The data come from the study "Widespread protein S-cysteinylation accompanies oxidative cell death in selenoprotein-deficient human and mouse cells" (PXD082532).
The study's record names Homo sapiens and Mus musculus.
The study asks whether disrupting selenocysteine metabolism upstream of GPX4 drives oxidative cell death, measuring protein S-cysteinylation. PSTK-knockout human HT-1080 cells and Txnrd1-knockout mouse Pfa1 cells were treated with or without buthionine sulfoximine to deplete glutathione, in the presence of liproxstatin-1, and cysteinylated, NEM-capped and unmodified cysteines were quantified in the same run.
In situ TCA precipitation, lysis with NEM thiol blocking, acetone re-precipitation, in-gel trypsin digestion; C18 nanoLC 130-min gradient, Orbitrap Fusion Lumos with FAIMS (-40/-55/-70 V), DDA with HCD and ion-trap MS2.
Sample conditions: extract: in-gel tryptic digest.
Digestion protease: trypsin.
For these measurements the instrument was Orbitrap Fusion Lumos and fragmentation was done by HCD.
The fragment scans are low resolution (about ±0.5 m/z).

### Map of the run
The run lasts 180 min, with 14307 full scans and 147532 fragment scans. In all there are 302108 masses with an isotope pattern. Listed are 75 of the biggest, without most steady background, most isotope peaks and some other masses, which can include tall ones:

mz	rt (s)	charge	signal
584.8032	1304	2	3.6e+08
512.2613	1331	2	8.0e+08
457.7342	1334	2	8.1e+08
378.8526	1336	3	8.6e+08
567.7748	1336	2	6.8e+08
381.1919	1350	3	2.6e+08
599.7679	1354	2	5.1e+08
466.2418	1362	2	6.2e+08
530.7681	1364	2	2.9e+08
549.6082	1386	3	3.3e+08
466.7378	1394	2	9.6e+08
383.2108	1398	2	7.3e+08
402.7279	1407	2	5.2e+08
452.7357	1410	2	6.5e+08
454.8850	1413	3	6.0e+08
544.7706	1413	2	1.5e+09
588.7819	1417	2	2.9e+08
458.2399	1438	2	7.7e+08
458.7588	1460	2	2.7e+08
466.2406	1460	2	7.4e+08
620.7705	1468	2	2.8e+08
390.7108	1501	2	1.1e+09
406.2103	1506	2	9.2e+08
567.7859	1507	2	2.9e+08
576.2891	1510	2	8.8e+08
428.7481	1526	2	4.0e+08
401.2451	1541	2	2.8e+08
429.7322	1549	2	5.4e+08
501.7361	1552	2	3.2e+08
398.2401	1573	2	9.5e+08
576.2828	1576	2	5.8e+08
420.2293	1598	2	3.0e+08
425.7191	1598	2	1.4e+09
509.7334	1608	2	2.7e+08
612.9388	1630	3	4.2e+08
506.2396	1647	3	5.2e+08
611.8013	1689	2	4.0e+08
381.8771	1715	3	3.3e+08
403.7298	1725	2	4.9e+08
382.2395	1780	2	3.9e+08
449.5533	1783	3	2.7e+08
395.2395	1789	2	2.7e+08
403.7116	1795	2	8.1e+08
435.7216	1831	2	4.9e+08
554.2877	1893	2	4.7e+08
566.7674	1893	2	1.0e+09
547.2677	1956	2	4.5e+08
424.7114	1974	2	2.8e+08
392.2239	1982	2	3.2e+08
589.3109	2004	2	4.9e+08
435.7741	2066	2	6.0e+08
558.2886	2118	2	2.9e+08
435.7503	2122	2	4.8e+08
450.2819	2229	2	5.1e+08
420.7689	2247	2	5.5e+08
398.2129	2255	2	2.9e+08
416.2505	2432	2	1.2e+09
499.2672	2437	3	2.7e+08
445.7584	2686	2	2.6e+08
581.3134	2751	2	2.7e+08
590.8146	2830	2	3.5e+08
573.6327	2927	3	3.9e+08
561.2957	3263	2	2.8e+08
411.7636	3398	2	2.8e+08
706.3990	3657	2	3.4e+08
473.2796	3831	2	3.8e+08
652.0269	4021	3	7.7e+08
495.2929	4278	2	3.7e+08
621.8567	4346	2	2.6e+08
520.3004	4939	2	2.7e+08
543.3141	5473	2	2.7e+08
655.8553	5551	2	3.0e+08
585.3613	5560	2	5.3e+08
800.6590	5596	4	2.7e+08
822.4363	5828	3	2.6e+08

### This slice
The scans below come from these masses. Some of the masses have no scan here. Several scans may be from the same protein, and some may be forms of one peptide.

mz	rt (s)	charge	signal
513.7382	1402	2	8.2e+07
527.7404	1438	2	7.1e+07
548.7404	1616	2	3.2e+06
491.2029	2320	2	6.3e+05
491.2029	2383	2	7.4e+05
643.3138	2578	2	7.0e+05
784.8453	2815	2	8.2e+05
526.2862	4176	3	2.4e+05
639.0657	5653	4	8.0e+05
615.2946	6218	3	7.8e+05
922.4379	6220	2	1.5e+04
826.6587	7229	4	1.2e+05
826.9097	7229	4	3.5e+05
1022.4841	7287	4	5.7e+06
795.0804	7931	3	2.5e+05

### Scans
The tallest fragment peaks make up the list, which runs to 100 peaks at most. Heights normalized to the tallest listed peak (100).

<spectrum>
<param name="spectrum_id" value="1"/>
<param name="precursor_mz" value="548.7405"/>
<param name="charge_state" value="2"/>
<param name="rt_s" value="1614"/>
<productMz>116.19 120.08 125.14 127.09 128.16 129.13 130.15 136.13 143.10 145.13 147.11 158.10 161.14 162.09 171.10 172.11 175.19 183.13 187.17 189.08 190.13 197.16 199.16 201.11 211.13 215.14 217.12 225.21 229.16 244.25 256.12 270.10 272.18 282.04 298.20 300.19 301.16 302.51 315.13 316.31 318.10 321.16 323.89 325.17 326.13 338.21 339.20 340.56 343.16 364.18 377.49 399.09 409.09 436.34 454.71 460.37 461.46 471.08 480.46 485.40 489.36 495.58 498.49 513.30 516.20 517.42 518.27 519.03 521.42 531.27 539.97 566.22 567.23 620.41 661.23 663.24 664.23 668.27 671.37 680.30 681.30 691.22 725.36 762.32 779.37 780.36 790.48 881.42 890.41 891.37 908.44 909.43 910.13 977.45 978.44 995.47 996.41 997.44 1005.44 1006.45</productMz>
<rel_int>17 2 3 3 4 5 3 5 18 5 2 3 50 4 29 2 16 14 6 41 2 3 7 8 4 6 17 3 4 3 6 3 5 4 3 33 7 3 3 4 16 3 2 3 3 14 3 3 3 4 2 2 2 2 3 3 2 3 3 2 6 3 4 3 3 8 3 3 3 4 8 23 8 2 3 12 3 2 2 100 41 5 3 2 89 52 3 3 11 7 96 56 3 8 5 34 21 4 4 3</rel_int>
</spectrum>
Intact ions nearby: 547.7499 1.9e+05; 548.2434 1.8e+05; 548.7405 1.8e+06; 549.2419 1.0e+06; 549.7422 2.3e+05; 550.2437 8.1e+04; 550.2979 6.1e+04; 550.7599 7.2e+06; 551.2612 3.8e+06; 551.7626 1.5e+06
Proposed sequence: TSEVNC[Nethylmaleimide]YR (very high)
Fragment ions: immonium Y (136.13), y1-NH3 (158.10), a2 (161.14), b2-H2O (171.10), y1 (175.19), b2 (189.08), b3-H2O (300.19), b3 (318.10), y2-NH3 (321.16), y2 (338.21), b5-H2O (513.30), b5 (531.27), y3 (566.22), y3 isotope (567.23), y4-NH3 (663.24), y4-NH3 isotope (664.23), y4 (680.30), y4 isotope (681.30), y5-NH3 (762.32), y5 (779.37), y5 isotope (780.36), y6-H2O (890.41), y6 (908.44), y6 isotope (909.43), y7-H2O (977.45), y7 (995.47), y7 isotope (996.41)

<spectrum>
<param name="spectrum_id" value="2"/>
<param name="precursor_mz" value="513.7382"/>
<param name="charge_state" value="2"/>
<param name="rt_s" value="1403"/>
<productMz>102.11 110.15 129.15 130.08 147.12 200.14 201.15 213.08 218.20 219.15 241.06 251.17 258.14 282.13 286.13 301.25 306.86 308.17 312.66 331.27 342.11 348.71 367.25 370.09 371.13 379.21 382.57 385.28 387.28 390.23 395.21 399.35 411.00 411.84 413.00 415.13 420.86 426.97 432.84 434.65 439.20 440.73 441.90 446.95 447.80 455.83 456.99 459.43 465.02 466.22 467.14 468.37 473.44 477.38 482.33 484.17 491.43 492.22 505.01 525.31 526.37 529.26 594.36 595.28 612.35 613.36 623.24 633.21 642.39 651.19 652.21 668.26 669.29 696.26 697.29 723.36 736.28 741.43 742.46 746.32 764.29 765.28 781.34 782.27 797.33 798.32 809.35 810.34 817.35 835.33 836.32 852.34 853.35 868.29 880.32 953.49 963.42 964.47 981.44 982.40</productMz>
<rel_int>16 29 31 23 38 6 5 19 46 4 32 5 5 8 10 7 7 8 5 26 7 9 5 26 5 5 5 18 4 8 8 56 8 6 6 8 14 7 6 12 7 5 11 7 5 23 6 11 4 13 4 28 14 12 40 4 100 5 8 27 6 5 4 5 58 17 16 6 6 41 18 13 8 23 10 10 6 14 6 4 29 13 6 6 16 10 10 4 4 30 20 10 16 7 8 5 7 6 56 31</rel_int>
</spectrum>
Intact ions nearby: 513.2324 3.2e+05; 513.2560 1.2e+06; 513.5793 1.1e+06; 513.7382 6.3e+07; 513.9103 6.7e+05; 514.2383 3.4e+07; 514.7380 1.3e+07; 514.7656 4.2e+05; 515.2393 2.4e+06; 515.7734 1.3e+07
Proposed sequence: C[Nethylmaleimide]GESGHLAK (very high)
Fragment ions: immonium H (110.15), y1-H2O (129.15), y1 (147.12), y2-H2O (200.14), y2 (218.20), a2 (258.14), b2 (286.13), y3 (331.27), b3 (415.13), y4 (468.37), b4-H2O (484.17), prec-H2O++ (505.01), y5 (525.31), y5 isotope (526.37), y6-H2O (594.36), y6 (612.35), y6 isotope (613.36), a6 (668.26), b6 (696.26), b6 isotope (697.29), y7-H2O (723.36), y7 (741.43), y7 isotope (742.46), b7 (809.35), b7 isotope (810.34), a8 (852.34), b8 (880.32)

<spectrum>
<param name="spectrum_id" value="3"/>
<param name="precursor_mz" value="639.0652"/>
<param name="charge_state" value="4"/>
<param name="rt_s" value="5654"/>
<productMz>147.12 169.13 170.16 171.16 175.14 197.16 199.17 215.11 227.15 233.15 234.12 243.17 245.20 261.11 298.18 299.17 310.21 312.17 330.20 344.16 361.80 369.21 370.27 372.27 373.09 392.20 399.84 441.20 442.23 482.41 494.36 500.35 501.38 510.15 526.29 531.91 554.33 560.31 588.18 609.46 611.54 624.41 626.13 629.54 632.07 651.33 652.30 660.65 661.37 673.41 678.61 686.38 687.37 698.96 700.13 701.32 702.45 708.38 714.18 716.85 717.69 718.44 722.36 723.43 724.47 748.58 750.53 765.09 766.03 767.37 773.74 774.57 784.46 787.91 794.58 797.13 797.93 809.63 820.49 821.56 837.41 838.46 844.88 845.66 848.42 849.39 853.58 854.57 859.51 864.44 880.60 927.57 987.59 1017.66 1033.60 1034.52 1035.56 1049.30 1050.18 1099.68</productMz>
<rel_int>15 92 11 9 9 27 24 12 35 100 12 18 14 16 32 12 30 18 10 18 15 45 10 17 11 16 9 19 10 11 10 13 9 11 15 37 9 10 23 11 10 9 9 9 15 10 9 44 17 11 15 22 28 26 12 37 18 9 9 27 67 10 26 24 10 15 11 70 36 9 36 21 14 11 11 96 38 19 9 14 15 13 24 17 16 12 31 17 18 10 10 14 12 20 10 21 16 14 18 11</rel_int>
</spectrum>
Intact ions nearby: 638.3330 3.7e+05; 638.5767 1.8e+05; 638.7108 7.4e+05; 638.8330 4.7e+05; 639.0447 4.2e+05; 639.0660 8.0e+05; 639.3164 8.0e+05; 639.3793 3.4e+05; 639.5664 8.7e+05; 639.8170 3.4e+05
Proposed sequence: M[Oxidation]LPVDEFLPVM[Oxidation]FDKHPVSEYK (very high)
Fragment ions: y1 (147.12), a2 (233.15), b2-H2O (243.17), b2 (261.11), y2 (310.21), a3 (330.20), y4 (526.29), y13+++ (531.91), y11++ (698.96), b6 (701.32), b6 isotope (702.45), b12-H2O++ (717.69), y6 (722.36), y12++ (748.58), y19+++ (765.09), y13++ (797.13), b7 (848.42), y14++ (853.58), y7 (859.51), y8 (987.59), y17++ or b18-H2O++ (1049.30)

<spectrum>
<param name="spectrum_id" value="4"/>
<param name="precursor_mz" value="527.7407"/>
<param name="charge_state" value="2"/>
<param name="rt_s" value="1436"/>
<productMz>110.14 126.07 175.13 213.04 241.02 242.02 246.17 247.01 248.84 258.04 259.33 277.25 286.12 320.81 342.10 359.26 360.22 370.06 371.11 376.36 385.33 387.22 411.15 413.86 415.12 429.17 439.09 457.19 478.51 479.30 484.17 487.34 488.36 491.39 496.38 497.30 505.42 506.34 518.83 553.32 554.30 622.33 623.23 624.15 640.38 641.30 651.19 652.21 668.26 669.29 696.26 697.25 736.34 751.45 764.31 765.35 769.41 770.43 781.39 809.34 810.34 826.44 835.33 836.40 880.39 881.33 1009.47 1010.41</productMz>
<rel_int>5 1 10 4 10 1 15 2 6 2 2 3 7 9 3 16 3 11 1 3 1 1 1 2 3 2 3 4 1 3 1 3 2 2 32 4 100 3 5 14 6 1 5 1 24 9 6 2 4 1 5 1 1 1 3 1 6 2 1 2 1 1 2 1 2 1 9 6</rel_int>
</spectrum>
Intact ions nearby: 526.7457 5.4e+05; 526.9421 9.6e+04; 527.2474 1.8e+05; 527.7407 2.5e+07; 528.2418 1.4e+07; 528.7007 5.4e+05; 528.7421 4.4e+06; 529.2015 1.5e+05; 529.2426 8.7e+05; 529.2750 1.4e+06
Proposed sequence: C[Nethylmaleimide]GESGHLAR (very high)
Fragment ions: immonium H (110.14), y1 (175.13), y2 (246.17), y4++ (248.84), y5++ (277.25), b2 (286.12), y6++ (320.81), y3 (359.26), y3 isotope (360.22), y8++ (413.86), b3 (415.12), y4-NH3 (479.30), y4 (496.38), y4 isotope (497.30), prec-H2O++ (518.83), y5 (553.32), y5 isotope (554.30), y6 (640.38), y6 isotope (641.30), a6 (668.26), b6 (696.26), b6 isotope (697.25), y7 (769.41), y7 isotope (770.43), b8 (880.39), b8 isotope (881.33)

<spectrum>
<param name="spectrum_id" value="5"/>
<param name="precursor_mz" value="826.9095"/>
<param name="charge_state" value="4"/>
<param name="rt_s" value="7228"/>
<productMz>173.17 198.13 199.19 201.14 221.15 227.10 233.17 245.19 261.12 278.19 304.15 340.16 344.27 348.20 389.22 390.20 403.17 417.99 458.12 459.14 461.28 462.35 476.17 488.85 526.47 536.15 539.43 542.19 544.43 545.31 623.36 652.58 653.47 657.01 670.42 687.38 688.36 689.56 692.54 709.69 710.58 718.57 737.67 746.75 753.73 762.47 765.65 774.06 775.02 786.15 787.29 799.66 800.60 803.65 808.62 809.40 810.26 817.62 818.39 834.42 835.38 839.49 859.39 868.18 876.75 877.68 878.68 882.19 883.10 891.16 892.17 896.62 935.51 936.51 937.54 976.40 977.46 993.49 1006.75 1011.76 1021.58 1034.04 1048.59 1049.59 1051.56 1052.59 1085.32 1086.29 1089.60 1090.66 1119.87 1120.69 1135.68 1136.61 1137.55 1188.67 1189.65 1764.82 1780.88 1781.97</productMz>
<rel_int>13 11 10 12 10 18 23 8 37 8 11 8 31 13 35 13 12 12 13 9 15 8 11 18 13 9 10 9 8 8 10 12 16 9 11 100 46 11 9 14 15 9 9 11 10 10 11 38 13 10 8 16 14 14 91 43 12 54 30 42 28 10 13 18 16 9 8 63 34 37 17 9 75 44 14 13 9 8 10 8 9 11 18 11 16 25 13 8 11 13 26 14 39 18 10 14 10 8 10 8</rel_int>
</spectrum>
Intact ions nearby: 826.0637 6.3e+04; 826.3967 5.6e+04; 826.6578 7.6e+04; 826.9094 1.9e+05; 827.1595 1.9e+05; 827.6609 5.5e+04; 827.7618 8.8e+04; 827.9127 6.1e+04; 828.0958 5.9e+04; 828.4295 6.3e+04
Proposed sequence: unknown

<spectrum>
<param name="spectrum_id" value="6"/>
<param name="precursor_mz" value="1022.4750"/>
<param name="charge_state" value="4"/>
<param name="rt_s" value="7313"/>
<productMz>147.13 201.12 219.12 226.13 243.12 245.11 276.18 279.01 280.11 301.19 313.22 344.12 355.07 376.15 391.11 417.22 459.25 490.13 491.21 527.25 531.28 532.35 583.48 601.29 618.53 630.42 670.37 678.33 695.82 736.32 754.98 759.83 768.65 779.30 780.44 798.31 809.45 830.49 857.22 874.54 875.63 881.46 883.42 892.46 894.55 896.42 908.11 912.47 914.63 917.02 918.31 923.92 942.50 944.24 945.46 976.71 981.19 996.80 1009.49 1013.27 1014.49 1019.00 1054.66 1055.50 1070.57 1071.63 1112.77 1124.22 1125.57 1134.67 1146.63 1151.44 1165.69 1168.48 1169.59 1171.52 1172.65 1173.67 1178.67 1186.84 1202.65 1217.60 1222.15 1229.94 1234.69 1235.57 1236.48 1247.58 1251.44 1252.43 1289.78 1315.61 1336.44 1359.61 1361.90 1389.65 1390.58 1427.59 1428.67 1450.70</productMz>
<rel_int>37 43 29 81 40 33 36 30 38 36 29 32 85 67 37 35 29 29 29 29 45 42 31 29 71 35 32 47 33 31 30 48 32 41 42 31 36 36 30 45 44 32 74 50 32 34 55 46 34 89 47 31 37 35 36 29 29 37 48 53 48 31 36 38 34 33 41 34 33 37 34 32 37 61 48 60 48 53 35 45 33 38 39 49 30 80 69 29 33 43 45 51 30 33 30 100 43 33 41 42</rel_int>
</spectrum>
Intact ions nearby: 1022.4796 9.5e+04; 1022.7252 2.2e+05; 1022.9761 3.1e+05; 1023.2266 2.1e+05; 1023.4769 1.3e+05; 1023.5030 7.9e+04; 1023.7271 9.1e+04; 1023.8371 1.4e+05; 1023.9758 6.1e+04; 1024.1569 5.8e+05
Proposed sequence: KIFGEFSSSSFGDFQTVFDQPQEYFM[Oxidation]ELTFNQAAK (very high)
Fragment ions: y1 (147.13), y4 (417.22), y5 (531.28), y6 (678.33), y7 (779.30), b7 (809.45), b16++ (883.42), y8 (892.46), b8 (896.42), y16++ (981.19), b10 (1070.57), y10 (1168.48), y10 isotope (1169.59), b11 (1217.60), y11 (1315.61), b13 (1389.65), b13 isotope (1390.58)

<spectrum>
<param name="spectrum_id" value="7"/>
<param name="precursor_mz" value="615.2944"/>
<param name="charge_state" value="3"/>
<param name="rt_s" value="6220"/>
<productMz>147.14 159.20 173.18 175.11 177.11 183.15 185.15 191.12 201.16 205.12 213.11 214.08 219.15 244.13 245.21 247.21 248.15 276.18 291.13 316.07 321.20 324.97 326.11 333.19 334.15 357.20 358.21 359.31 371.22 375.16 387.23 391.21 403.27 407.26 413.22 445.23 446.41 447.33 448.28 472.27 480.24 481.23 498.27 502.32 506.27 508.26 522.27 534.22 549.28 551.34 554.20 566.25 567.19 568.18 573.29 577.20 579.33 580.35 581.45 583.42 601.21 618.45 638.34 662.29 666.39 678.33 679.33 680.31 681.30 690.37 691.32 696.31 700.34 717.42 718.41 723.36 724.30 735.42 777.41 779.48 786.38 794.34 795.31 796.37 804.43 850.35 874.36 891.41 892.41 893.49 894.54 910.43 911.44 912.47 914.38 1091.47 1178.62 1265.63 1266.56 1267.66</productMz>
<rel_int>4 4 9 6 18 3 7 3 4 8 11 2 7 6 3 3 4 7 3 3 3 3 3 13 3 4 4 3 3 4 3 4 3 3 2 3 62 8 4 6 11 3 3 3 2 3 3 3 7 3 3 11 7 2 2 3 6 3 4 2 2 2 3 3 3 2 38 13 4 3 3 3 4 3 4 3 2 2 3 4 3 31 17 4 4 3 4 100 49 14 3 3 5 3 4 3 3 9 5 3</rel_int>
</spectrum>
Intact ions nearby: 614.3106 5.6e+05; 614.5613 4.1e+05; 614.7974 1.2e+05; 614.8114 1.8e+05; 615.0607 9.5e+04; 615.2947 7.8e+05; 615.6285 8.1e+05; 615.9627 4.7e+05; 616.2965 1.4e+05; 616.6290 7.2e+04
Proposed sequence: GFQFVSSSLPDIC[Nethylmaleimide]YR (very high)
Fragment ions: y1 (175.11), a2 (177.11), b2 (205.12), y2-NH3 (321.20), b3 (333.19), y6++ (446.41), b4 (480.24), b4 isotope (481.23), y3-NH3 (549.28), y3 (566.25), b5 (579.33), b5 isotope (580.35), y4-NH3 (662.29), b6 (666.39), y4 (679.33), y4 isotope (680.31), y5 (794.34), y5 isotope (795.31), y6-NH3 (874.36), y6 (891.41), y6 isotope (892.41), y8 (1091.47), y9 (1178.62), y10 (1265.63), y10 isotope (1266.56)

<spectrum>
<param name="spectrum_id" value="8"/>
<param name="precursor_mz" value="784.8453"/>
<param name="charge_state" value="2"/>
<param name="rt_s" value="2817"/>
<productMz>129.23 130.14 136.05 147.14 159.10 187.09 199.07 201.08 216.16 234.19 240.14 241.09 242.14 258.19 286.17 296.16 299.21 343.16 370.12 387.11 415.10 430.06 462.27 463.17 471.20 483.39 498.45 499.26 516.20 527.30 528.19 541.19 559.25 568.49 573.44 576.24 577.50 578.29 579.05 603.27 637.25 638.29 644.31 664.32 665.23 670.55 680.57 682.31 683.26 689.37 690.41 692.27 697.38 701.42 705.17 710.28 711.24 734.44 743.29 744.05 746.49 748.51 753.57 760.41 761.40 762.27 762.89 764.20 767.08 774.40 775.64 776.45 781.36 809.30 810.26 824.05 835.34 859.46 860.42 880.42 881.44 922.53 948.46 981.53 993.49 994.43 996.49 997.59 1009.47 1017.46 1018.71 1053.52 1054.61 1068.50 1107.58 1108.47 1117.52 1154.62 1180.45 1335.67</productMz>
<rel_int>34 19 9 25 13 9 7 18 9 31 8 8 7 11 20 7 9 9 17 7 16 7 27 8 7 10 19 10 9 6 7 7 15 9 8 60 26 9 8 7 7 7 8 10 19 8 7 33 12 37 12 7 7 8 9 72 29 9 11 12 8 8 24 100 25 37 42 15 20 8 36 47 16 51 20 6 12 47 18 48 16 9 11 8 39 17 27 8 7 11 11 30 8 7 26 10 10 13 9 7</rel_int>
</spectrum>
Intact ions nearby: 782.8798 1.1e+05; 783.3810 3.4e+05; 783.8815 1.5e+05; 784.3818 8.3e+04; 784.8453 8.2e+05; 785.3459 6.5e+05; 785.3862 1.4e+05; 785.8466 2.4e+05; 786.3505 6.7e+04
Proposed sequence: C[Nethylmaleimide]GETGHVAINC[Nethylmaleimide]SK (very high)
Fragment ions: y1-H2O (129.23), y1 (147.14), a1 (201.08), y2-H2O (216.16), y2 (234.19), a2 (258.19), b2 (286.17), a3 (387.11), b3 (415.10), y3 (462.27), y3 isotope (463.17), b4 (516.20), y9++ (527.30), y4-NH3 (559.25), y4 (576.24), y5 (689.37), y5 isotope (690.41), b6-H2O (692.27), b6 (710.28), b6 isotope (711.24), y6 (760.41), y6 isotope (761.40), prec-H2O++ (775.64), a7 (781.36), b7 (809.30), b7 isotope (810.26), y7 (859.46), y7 isotope (860.42), b8 (880.42), b8 isotope (881.44), b9 (993.49), b9 isotope (994.43), y8 (996.49), y8 isotope (997.59), y9 (1053.52), y9 isotope (1054.61), b10 (1107.58), b10 isotope (1108.47), y10 (1154.62), b11 (1335.67)

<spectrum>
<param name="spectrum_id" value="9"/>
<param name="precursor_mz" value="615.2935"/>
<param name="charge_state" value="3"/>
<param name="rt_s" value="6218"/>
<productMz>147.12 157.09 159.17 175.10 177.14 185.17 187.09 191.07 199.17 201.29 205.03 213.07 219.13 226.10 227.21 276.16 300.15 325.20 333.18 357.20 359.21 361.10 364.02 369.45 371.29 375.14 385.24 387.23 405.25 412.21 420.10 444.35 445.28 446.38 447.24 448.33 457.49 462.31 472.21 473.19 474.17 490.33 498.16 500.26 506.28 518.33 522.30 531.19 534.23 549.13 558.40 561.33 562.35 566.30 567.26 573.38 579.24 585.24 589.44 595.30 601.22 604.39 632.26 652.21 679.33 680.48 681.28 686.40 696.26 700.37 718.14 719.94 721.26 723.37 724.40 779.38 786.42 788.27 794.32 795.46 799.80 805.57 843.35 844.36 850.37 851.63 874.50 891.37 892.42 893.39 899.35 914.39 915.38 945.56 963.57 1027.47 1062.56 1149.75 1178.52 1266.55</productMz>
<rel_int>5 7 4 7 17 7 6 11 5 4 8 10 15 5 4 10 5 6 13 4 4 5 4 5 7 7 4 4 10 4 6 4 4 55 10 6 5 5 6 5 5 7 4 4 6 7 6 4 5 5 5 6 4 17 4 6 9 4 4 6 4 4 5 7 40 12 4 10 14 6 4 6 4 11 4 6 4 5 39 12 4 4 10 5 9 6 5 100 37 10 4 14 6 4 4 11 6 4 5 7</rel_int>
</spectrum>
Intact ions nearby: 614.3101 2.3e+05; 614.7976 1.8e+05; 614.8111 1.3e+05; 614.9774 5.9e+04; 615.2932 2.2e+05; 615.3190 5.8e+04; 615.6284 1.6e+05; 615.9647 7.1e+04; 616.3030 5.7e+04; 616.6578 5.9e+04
The same precursor as scan 7 and at about the same time. The peaks in common include that scan's b5, y1, y3, y4, y5, y6, y6++ and y9.
Proposed sequence: GFQFVSSSLPDIC[Nethylmaleimide]YR (very high)
Fragment ions: y1-H2O (157.09), y1 (175.10), a2 (177.14), b2-H2O (187.09), b2 (205.03), b3 (333.18), y6++ (446.38), y3 (566.30), y3 isotope (567.26), b5 (579.24), y4 (679.33), y4 isotope (680.48), y5 (794.32), y5 isotope (795.46), y6 (891.37), y6 isotope (892.42), y9 (1178.52)

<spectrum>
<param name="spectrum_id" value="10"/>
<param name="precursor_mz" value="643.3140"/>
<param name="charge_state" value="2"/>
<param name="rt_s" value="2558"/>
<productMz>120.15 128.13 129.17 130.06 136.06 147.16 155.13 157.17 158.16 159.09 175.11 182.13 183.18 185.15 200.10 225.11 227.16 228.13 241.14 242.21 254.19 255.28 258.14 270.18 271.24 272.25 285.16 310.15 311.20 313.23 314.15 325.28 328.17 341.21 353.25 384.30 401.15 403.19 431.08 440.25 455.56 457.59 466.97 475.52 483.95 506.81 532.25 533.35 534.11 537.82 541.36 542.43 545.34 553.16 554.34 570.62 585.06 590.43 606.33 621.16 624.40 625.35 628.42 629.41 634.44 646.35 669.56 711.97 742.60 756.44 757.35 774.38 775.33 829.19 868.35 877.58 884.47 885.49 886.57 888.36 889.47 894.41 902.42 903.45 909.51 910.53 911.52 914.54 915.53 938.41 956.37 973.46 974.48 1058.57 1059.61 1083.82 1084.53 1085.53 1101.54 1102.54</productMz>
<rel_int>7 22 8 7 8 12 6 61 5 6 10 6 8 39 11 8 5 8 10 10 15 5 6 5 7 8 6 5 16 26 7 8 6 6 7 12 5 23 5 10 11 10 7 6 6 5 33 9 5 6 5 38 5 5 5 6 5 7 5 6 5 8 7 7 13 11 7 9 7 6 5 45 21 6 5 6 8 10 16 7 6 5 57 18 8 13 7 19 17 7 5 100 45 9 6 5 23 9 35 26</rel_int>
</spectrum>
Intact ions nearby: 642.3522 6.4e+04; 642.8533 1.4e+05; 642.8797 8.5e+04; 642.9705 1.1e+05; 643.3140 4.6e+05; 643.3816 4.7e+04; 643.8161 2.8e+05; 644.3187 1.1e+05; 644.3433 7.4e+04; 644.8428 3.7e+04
Proposed sequence: ALQAQEIEC[Nethylmaleimide]R (very high)
Fragment ions: a2 (157.17), y1 (175.11), b2 (185.15), a3 (285.16), b3 (313.23), b4 (384.30), y2 (403.19), y3 (532.25), y3 isotope (533.35), y8-H2O++ (542.43), b6-NH3 (624.40), prec-H2O++ (634.44), y5-H2O (756.44), y5 (774.38), y5 isotope (775.33), y6-H2O (884.47), y6-NH3 (885.49), y6 (902.42), y6 isotope (903.45), y7 (973.46), y7 isotope (974.48), y8-NH3 (1084.53), y8-NH3 isotope (1085.53), y8 (1101.54), y8 isotope (1102.54)

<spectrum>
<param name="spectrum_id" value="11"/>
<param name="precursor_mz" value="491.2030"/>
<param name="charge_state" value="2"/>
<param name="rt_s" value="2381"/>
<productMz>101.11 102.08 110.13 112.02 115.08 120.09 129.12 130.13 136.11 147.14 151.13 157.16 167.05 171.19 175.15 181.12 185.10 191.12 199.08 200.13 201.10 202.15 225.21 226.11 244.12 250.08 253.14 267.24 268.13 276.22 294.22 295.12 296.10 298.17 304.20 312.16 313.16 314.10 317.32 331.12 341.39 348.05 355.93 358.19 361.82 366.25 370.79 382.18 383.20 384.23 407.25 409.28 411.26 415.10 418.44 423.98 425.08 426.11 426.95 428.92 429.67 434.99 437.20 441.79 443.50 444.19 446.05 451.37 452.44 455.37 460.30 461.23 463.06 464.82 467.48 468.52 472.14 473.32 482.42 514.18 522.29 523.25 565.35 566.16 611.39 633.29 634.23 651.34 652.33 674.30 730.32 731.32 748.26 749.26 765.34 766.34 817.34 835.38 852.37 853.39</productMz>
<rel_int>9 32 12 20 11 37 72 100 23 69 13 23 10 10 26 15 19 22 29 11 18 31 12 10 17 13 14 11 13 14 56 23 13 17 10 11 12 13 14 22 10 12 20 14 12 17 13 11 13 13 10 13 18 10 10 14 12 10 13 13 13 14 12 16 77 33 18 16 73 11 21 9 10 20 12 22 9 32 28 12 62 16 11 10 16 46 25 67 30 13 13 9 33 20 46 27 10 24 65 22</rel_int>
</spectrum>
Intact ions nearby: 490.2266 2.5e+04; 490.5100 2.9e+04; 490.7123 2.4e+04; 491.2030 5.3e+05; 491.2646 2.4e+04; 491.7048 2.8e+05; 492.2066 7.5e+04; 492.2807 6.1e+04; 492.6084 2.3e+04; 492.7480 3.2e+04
Proposed sequence: [Acetyl]-SSNEC[Nethylmaleimide]FK (very high)
Fragment ions: a1 (102.08), immonium F (120.09), y1-H2O (129.12), b1 (130.13), y1 (147.14), b2-H2O (199.08), y2-H2O (276.22), y2 (294.22), b3-H2O (313.16), b3-NH3 (314.10), b3 (331.12), b4 (460.30), prec-H2O++ (482.42), y3 (522.29), y3 isotope (523.25), y4 (651.34), y4 isotope (652.33), y5 (765.34), y5 isotope (766.34), b6-H2O (817.34), b6 (835.38), y6 (852.37), y6 isotope (853.39)

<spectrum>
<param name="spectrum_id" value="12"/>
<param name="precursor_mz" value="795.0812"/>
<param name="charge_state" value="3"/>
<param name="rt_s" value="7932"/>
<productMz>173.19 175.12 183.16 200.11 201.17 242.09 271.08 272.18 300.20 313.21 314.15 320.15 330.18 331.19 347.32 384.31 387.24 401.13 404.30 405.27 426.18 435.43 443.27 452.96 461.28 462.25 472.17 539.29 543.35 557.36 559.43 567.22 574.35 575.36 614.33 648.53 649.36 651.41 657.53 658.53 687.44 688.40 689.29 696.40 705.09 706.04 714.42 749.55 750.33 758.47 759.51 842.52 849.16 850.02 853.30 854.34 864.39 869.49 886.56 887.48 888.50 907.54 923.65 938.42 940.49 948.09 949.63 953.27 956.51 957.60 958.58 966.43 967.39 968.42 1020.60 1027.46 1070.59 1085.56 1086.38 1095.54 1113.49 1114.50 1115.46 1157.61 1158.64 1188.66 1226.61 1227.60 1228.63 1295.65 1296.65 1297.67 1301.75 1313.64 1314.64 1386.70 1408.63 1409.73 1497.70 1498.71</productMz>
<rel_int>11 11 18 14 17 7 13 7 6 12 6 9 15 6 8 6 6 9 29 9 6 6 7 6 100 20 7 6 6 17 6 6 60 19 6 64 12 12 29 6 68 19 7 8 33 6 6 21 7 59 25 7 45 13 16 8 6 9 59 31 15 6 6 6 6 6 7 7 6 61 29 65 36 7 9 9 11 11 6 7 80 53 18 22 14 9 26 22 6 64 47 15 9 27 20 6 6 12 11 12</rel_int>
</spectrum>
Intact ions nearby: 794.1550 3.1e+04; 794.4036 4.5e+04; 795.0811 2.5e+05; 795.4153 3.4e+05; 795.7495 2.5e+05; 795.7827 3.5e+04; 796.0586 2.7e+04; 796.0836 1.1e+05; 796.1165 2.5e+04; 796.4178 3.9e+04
Proposed sequence: no confident match

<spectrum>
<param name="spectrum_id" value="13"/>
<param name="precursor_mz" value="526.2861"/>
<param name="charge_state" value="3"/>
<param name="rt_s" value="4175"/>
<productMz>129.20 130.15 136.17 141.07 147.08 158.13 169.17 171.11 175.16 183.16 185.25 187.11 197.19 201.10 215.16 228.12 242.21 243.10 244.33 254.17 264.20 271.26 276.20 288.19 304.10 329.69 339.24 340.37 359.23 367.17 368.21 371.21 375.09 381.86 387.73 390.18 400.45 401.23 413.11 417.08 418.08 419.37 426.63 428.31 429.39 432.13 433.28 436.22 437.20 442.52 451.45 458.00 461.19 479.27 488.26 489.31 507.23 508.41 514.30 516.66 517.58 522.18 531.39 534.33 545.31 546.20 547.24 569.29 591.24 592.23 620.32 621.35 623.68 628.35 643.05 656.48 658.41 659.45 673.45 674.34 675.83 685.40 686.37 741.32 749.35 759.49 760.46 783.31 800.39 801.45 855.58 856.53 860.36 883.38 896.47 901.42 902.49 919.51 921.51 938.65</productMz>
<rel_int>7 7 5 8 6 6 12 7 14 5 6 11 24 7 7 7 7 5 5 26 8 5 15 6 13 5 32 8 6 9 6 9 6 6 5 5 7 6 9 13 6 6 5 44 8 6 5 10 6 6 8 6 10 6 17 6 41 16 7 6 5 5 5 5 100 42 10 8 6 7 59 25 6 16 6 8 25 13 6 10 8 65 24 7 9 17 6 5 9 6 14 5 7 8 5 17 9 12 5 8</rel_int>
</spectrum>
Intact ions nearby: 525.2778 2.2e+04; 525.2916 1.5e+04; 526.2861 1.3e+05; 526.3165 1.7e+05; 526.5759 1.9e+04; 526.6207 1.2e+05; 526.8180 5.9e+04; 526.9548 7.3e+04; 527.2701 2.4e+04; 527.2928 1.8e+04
Proposed sequence: [Acetyl]-NAAHALPTTLGALER (moderate)
Fragment ions: y1-NH3 (158.13), y1 (175.16), b2 (228.12), b5++ (254.17), y2 (304.10), b7++ (359.23), y7-H2O++ (371.21), b4 (436.22), y4 (488.26), b5 (507.23), b5 isotope (508.41), y5 (545.31), y5 isotope (546.20), b6 (620.32), b6 isotope (621.35), b13-H2O++ (628.35), y6 (658.41), y6 isotope (659.45), y7 (759.49), y7 isotope (760.46), b8-H2O (800.39), b9-H2O (901.42), b9-H2O isotope (902.49), b9 (919.51)

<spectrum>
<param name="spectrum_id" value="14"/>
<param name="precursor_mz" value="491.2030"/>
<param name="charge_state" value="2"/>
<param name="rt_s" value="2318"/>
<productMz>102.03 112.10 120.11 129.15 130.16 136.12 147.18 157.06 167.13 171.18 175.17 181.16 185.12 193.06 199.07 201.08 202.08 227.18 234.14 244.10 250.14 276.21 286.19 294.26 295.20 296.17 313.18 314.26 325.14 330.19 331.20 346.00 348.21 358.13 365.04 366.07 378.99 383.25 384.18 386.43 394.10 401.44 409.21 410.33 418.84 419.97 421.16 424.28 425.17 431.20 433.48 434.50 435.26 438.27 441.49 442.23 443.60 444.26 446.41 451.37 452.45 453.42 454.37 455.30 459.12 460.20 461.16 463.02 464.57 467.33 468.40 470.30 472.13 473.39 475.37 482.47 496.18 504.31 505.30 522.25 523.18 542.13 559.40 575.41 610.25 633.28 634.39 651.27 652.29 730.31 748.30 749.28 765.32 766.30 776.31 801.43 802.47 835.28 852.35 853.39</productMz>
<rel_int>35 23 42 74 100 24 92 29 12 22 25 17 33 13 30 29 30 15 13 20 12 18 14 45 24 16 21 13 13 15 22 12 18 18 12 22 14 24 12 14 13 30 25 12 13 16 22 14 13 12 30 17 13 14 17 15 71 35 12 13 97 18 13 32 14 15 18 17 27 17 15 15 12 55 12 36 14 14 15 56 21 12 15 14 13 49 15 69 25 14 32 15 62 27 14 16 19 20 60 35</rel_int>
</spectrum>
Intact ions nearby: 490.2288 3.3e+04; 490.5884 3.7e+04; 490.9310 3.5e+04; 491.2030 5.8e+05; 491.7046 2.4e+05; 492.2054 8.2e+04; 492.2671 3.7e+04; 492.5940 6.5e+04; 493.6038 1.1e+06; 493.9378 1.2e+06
Same precursor as scan 11. Recurring here: scan 11's b4, b6, y1, y2, y3, y4, y5 and y6.
Proposed sequence: [Acetyl]-SSNEC[Nethylmaleimide]FK (very high)
Fragment ions: a1 (102.03), immonium F (120.11), y1-H2O (129.15), b1 (130.16), y1 (147.18), b2-H2O (199.07), y2-H2O (276.21), y2 (294.26), b3-H2O (313.18), b3 (331.20), b4 (460.20), prec-H2O++ (482.47), y3 (522.25), y3 isotope (523.18), y4 (651.27), y4 isotope (652.29), y5 (765.32), y5 isotope (766.30), b6 (835.28), y6 (852.35), y6 isotope (853.39)

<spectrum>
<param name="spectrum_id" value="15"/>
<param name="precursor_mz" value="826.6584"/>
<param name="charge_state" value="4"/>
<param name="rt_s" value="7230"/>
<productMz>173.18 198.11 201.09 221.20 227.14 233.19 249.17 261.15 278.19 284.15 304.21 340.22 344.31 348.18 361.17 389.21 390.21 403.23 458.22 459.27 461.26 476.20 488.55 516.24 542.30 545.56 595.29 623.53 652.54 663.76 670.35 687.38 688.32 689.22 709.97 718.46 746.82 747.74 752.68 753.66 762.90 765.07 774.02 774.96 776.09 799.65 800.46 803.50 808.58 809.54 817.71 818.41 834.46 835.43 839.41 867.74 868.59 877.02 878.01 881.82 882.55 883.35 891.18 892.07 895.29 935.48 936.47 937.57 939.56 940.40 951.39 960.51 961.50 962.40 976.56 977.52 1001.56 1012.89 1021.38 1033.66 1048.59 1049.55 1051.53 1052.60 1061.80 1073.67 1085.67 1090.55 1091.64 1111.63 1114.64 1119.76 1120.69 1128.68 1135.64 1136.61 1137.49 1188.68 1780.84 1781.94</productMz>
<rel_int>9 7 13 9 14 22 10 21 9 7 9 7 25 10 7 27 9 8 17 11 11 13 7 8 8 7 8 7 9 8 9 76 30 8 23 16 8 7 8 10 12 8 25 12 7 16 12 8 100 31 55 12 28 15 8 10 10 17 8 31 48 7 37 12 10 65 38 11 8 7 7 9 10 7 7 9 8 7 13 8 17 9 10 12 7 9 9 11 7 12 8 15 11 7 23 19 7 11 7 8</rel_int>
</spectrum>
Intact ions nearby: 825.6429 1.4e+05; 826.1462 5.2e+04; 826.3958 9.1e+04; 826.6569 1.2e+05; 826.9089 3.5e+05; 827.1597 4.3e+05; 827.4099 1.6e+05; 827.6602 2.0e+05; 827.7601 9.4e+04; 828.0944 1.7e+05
Proposed sequence: [Acetyl]-FNVLHWHIVDDQSFPYQSITFPELSNK (moderate)
Fragment ions: y2 (261.15), b2 (304.21), y6++ (344.31), y3 (348.18), b3 (403.23), y4 (461.26), b4 (516.24), b9++ (595.29), b10++ (652.54), y6-NH3 (670.35), y6 (687.38), y6 isotope (688.32), b11++ (709.97), b12++ (774.02), b13-H2O++ (808.58), b13++ (817.71), y7 (834.46), y7 isotope (835.43), b6 (839.41), b14-H2O++ (881.82), b14++ (891.18), y8 (935.48), y8 isotope (936.47), b15++ (939.56), b7 (976.56), b16++ (1021.38), y9 (1048.59), y9 isotope (1049.55), b18-H2O++ (1119.76), b18++ (1128.68), y10 (1135.64), y10 isotope (1136.61), b9 (1188.68), b14 (1780.84), b14 isotope (1781.94)

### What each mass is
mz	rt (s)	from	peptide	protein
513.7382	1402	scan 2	C[Nethylmaleimide]GESGHLAK	CNBP
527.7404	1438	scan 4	C[Nethylmaleimide]GESGHLAR	CNBP
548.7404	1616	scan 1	TSEVNC[Nethylmaleimide]YR	CNBP
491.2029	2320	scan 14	[Acetyl]-SSNEC[Nethylmaleimide]FK	CNBP
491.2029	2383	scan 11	[Acetyl]-SSNEC[Nethylmaleimide]FK	CNBP
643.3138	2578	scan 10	ALQAQEIEC[Nethylmaleimide]R	COLGALT1
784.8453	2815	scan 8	C[Nethylmaleimide]GETGHVAINC[Nethylmaleimide]SK	CNBP
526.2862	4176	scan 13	[Acetyl]-NAAHALPTTLGALER (uncertain)	COLGALT1, if the peptide is right
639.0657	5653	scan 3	M[Oxidation]LPVDEFLPVM[Oxidation]FDKHPVSEYK	COLGALT1
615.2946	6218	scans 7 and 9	GFQFVSSSLPDIC[Nethylmaleimide]YR	CNBP
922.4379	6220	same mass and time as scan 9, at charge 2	GFQFVSSSLPDIC[Nethylmaleimide]YR	CNBP
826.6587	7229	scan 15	[Acetyl]-FNVLHWHIVDDQSFPYQSITFPELSNK (uncertain)	HEXB, if the peptide is right
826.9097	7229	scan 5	unknown	-
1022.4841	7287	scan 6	KIFGEFSSSSFGDFQTVFDQPQEYFM[Oxidation]ELTFNQAAK	DNAJA3
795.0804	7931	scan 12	unknown	-

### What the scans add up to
- Scans 1, 2, 4, 7, 8, 9, 11 and 14: 6 peptides of CCHC-type zinc finger nucleic acid binding protein (CNBP, P62633, Homo sapiens). These scans cover residues 2-8, 42-65 and 140-169 of its 177 residues.
- Scans 3 and 10: 2 peptides of Procollagen galactosyltransferase 1 (COLGALT1, Q8NBJ5, Homo sapiens). These scans cover residues 361-370 and 518-538 of its 622 residues. Scan 13 may belong here too.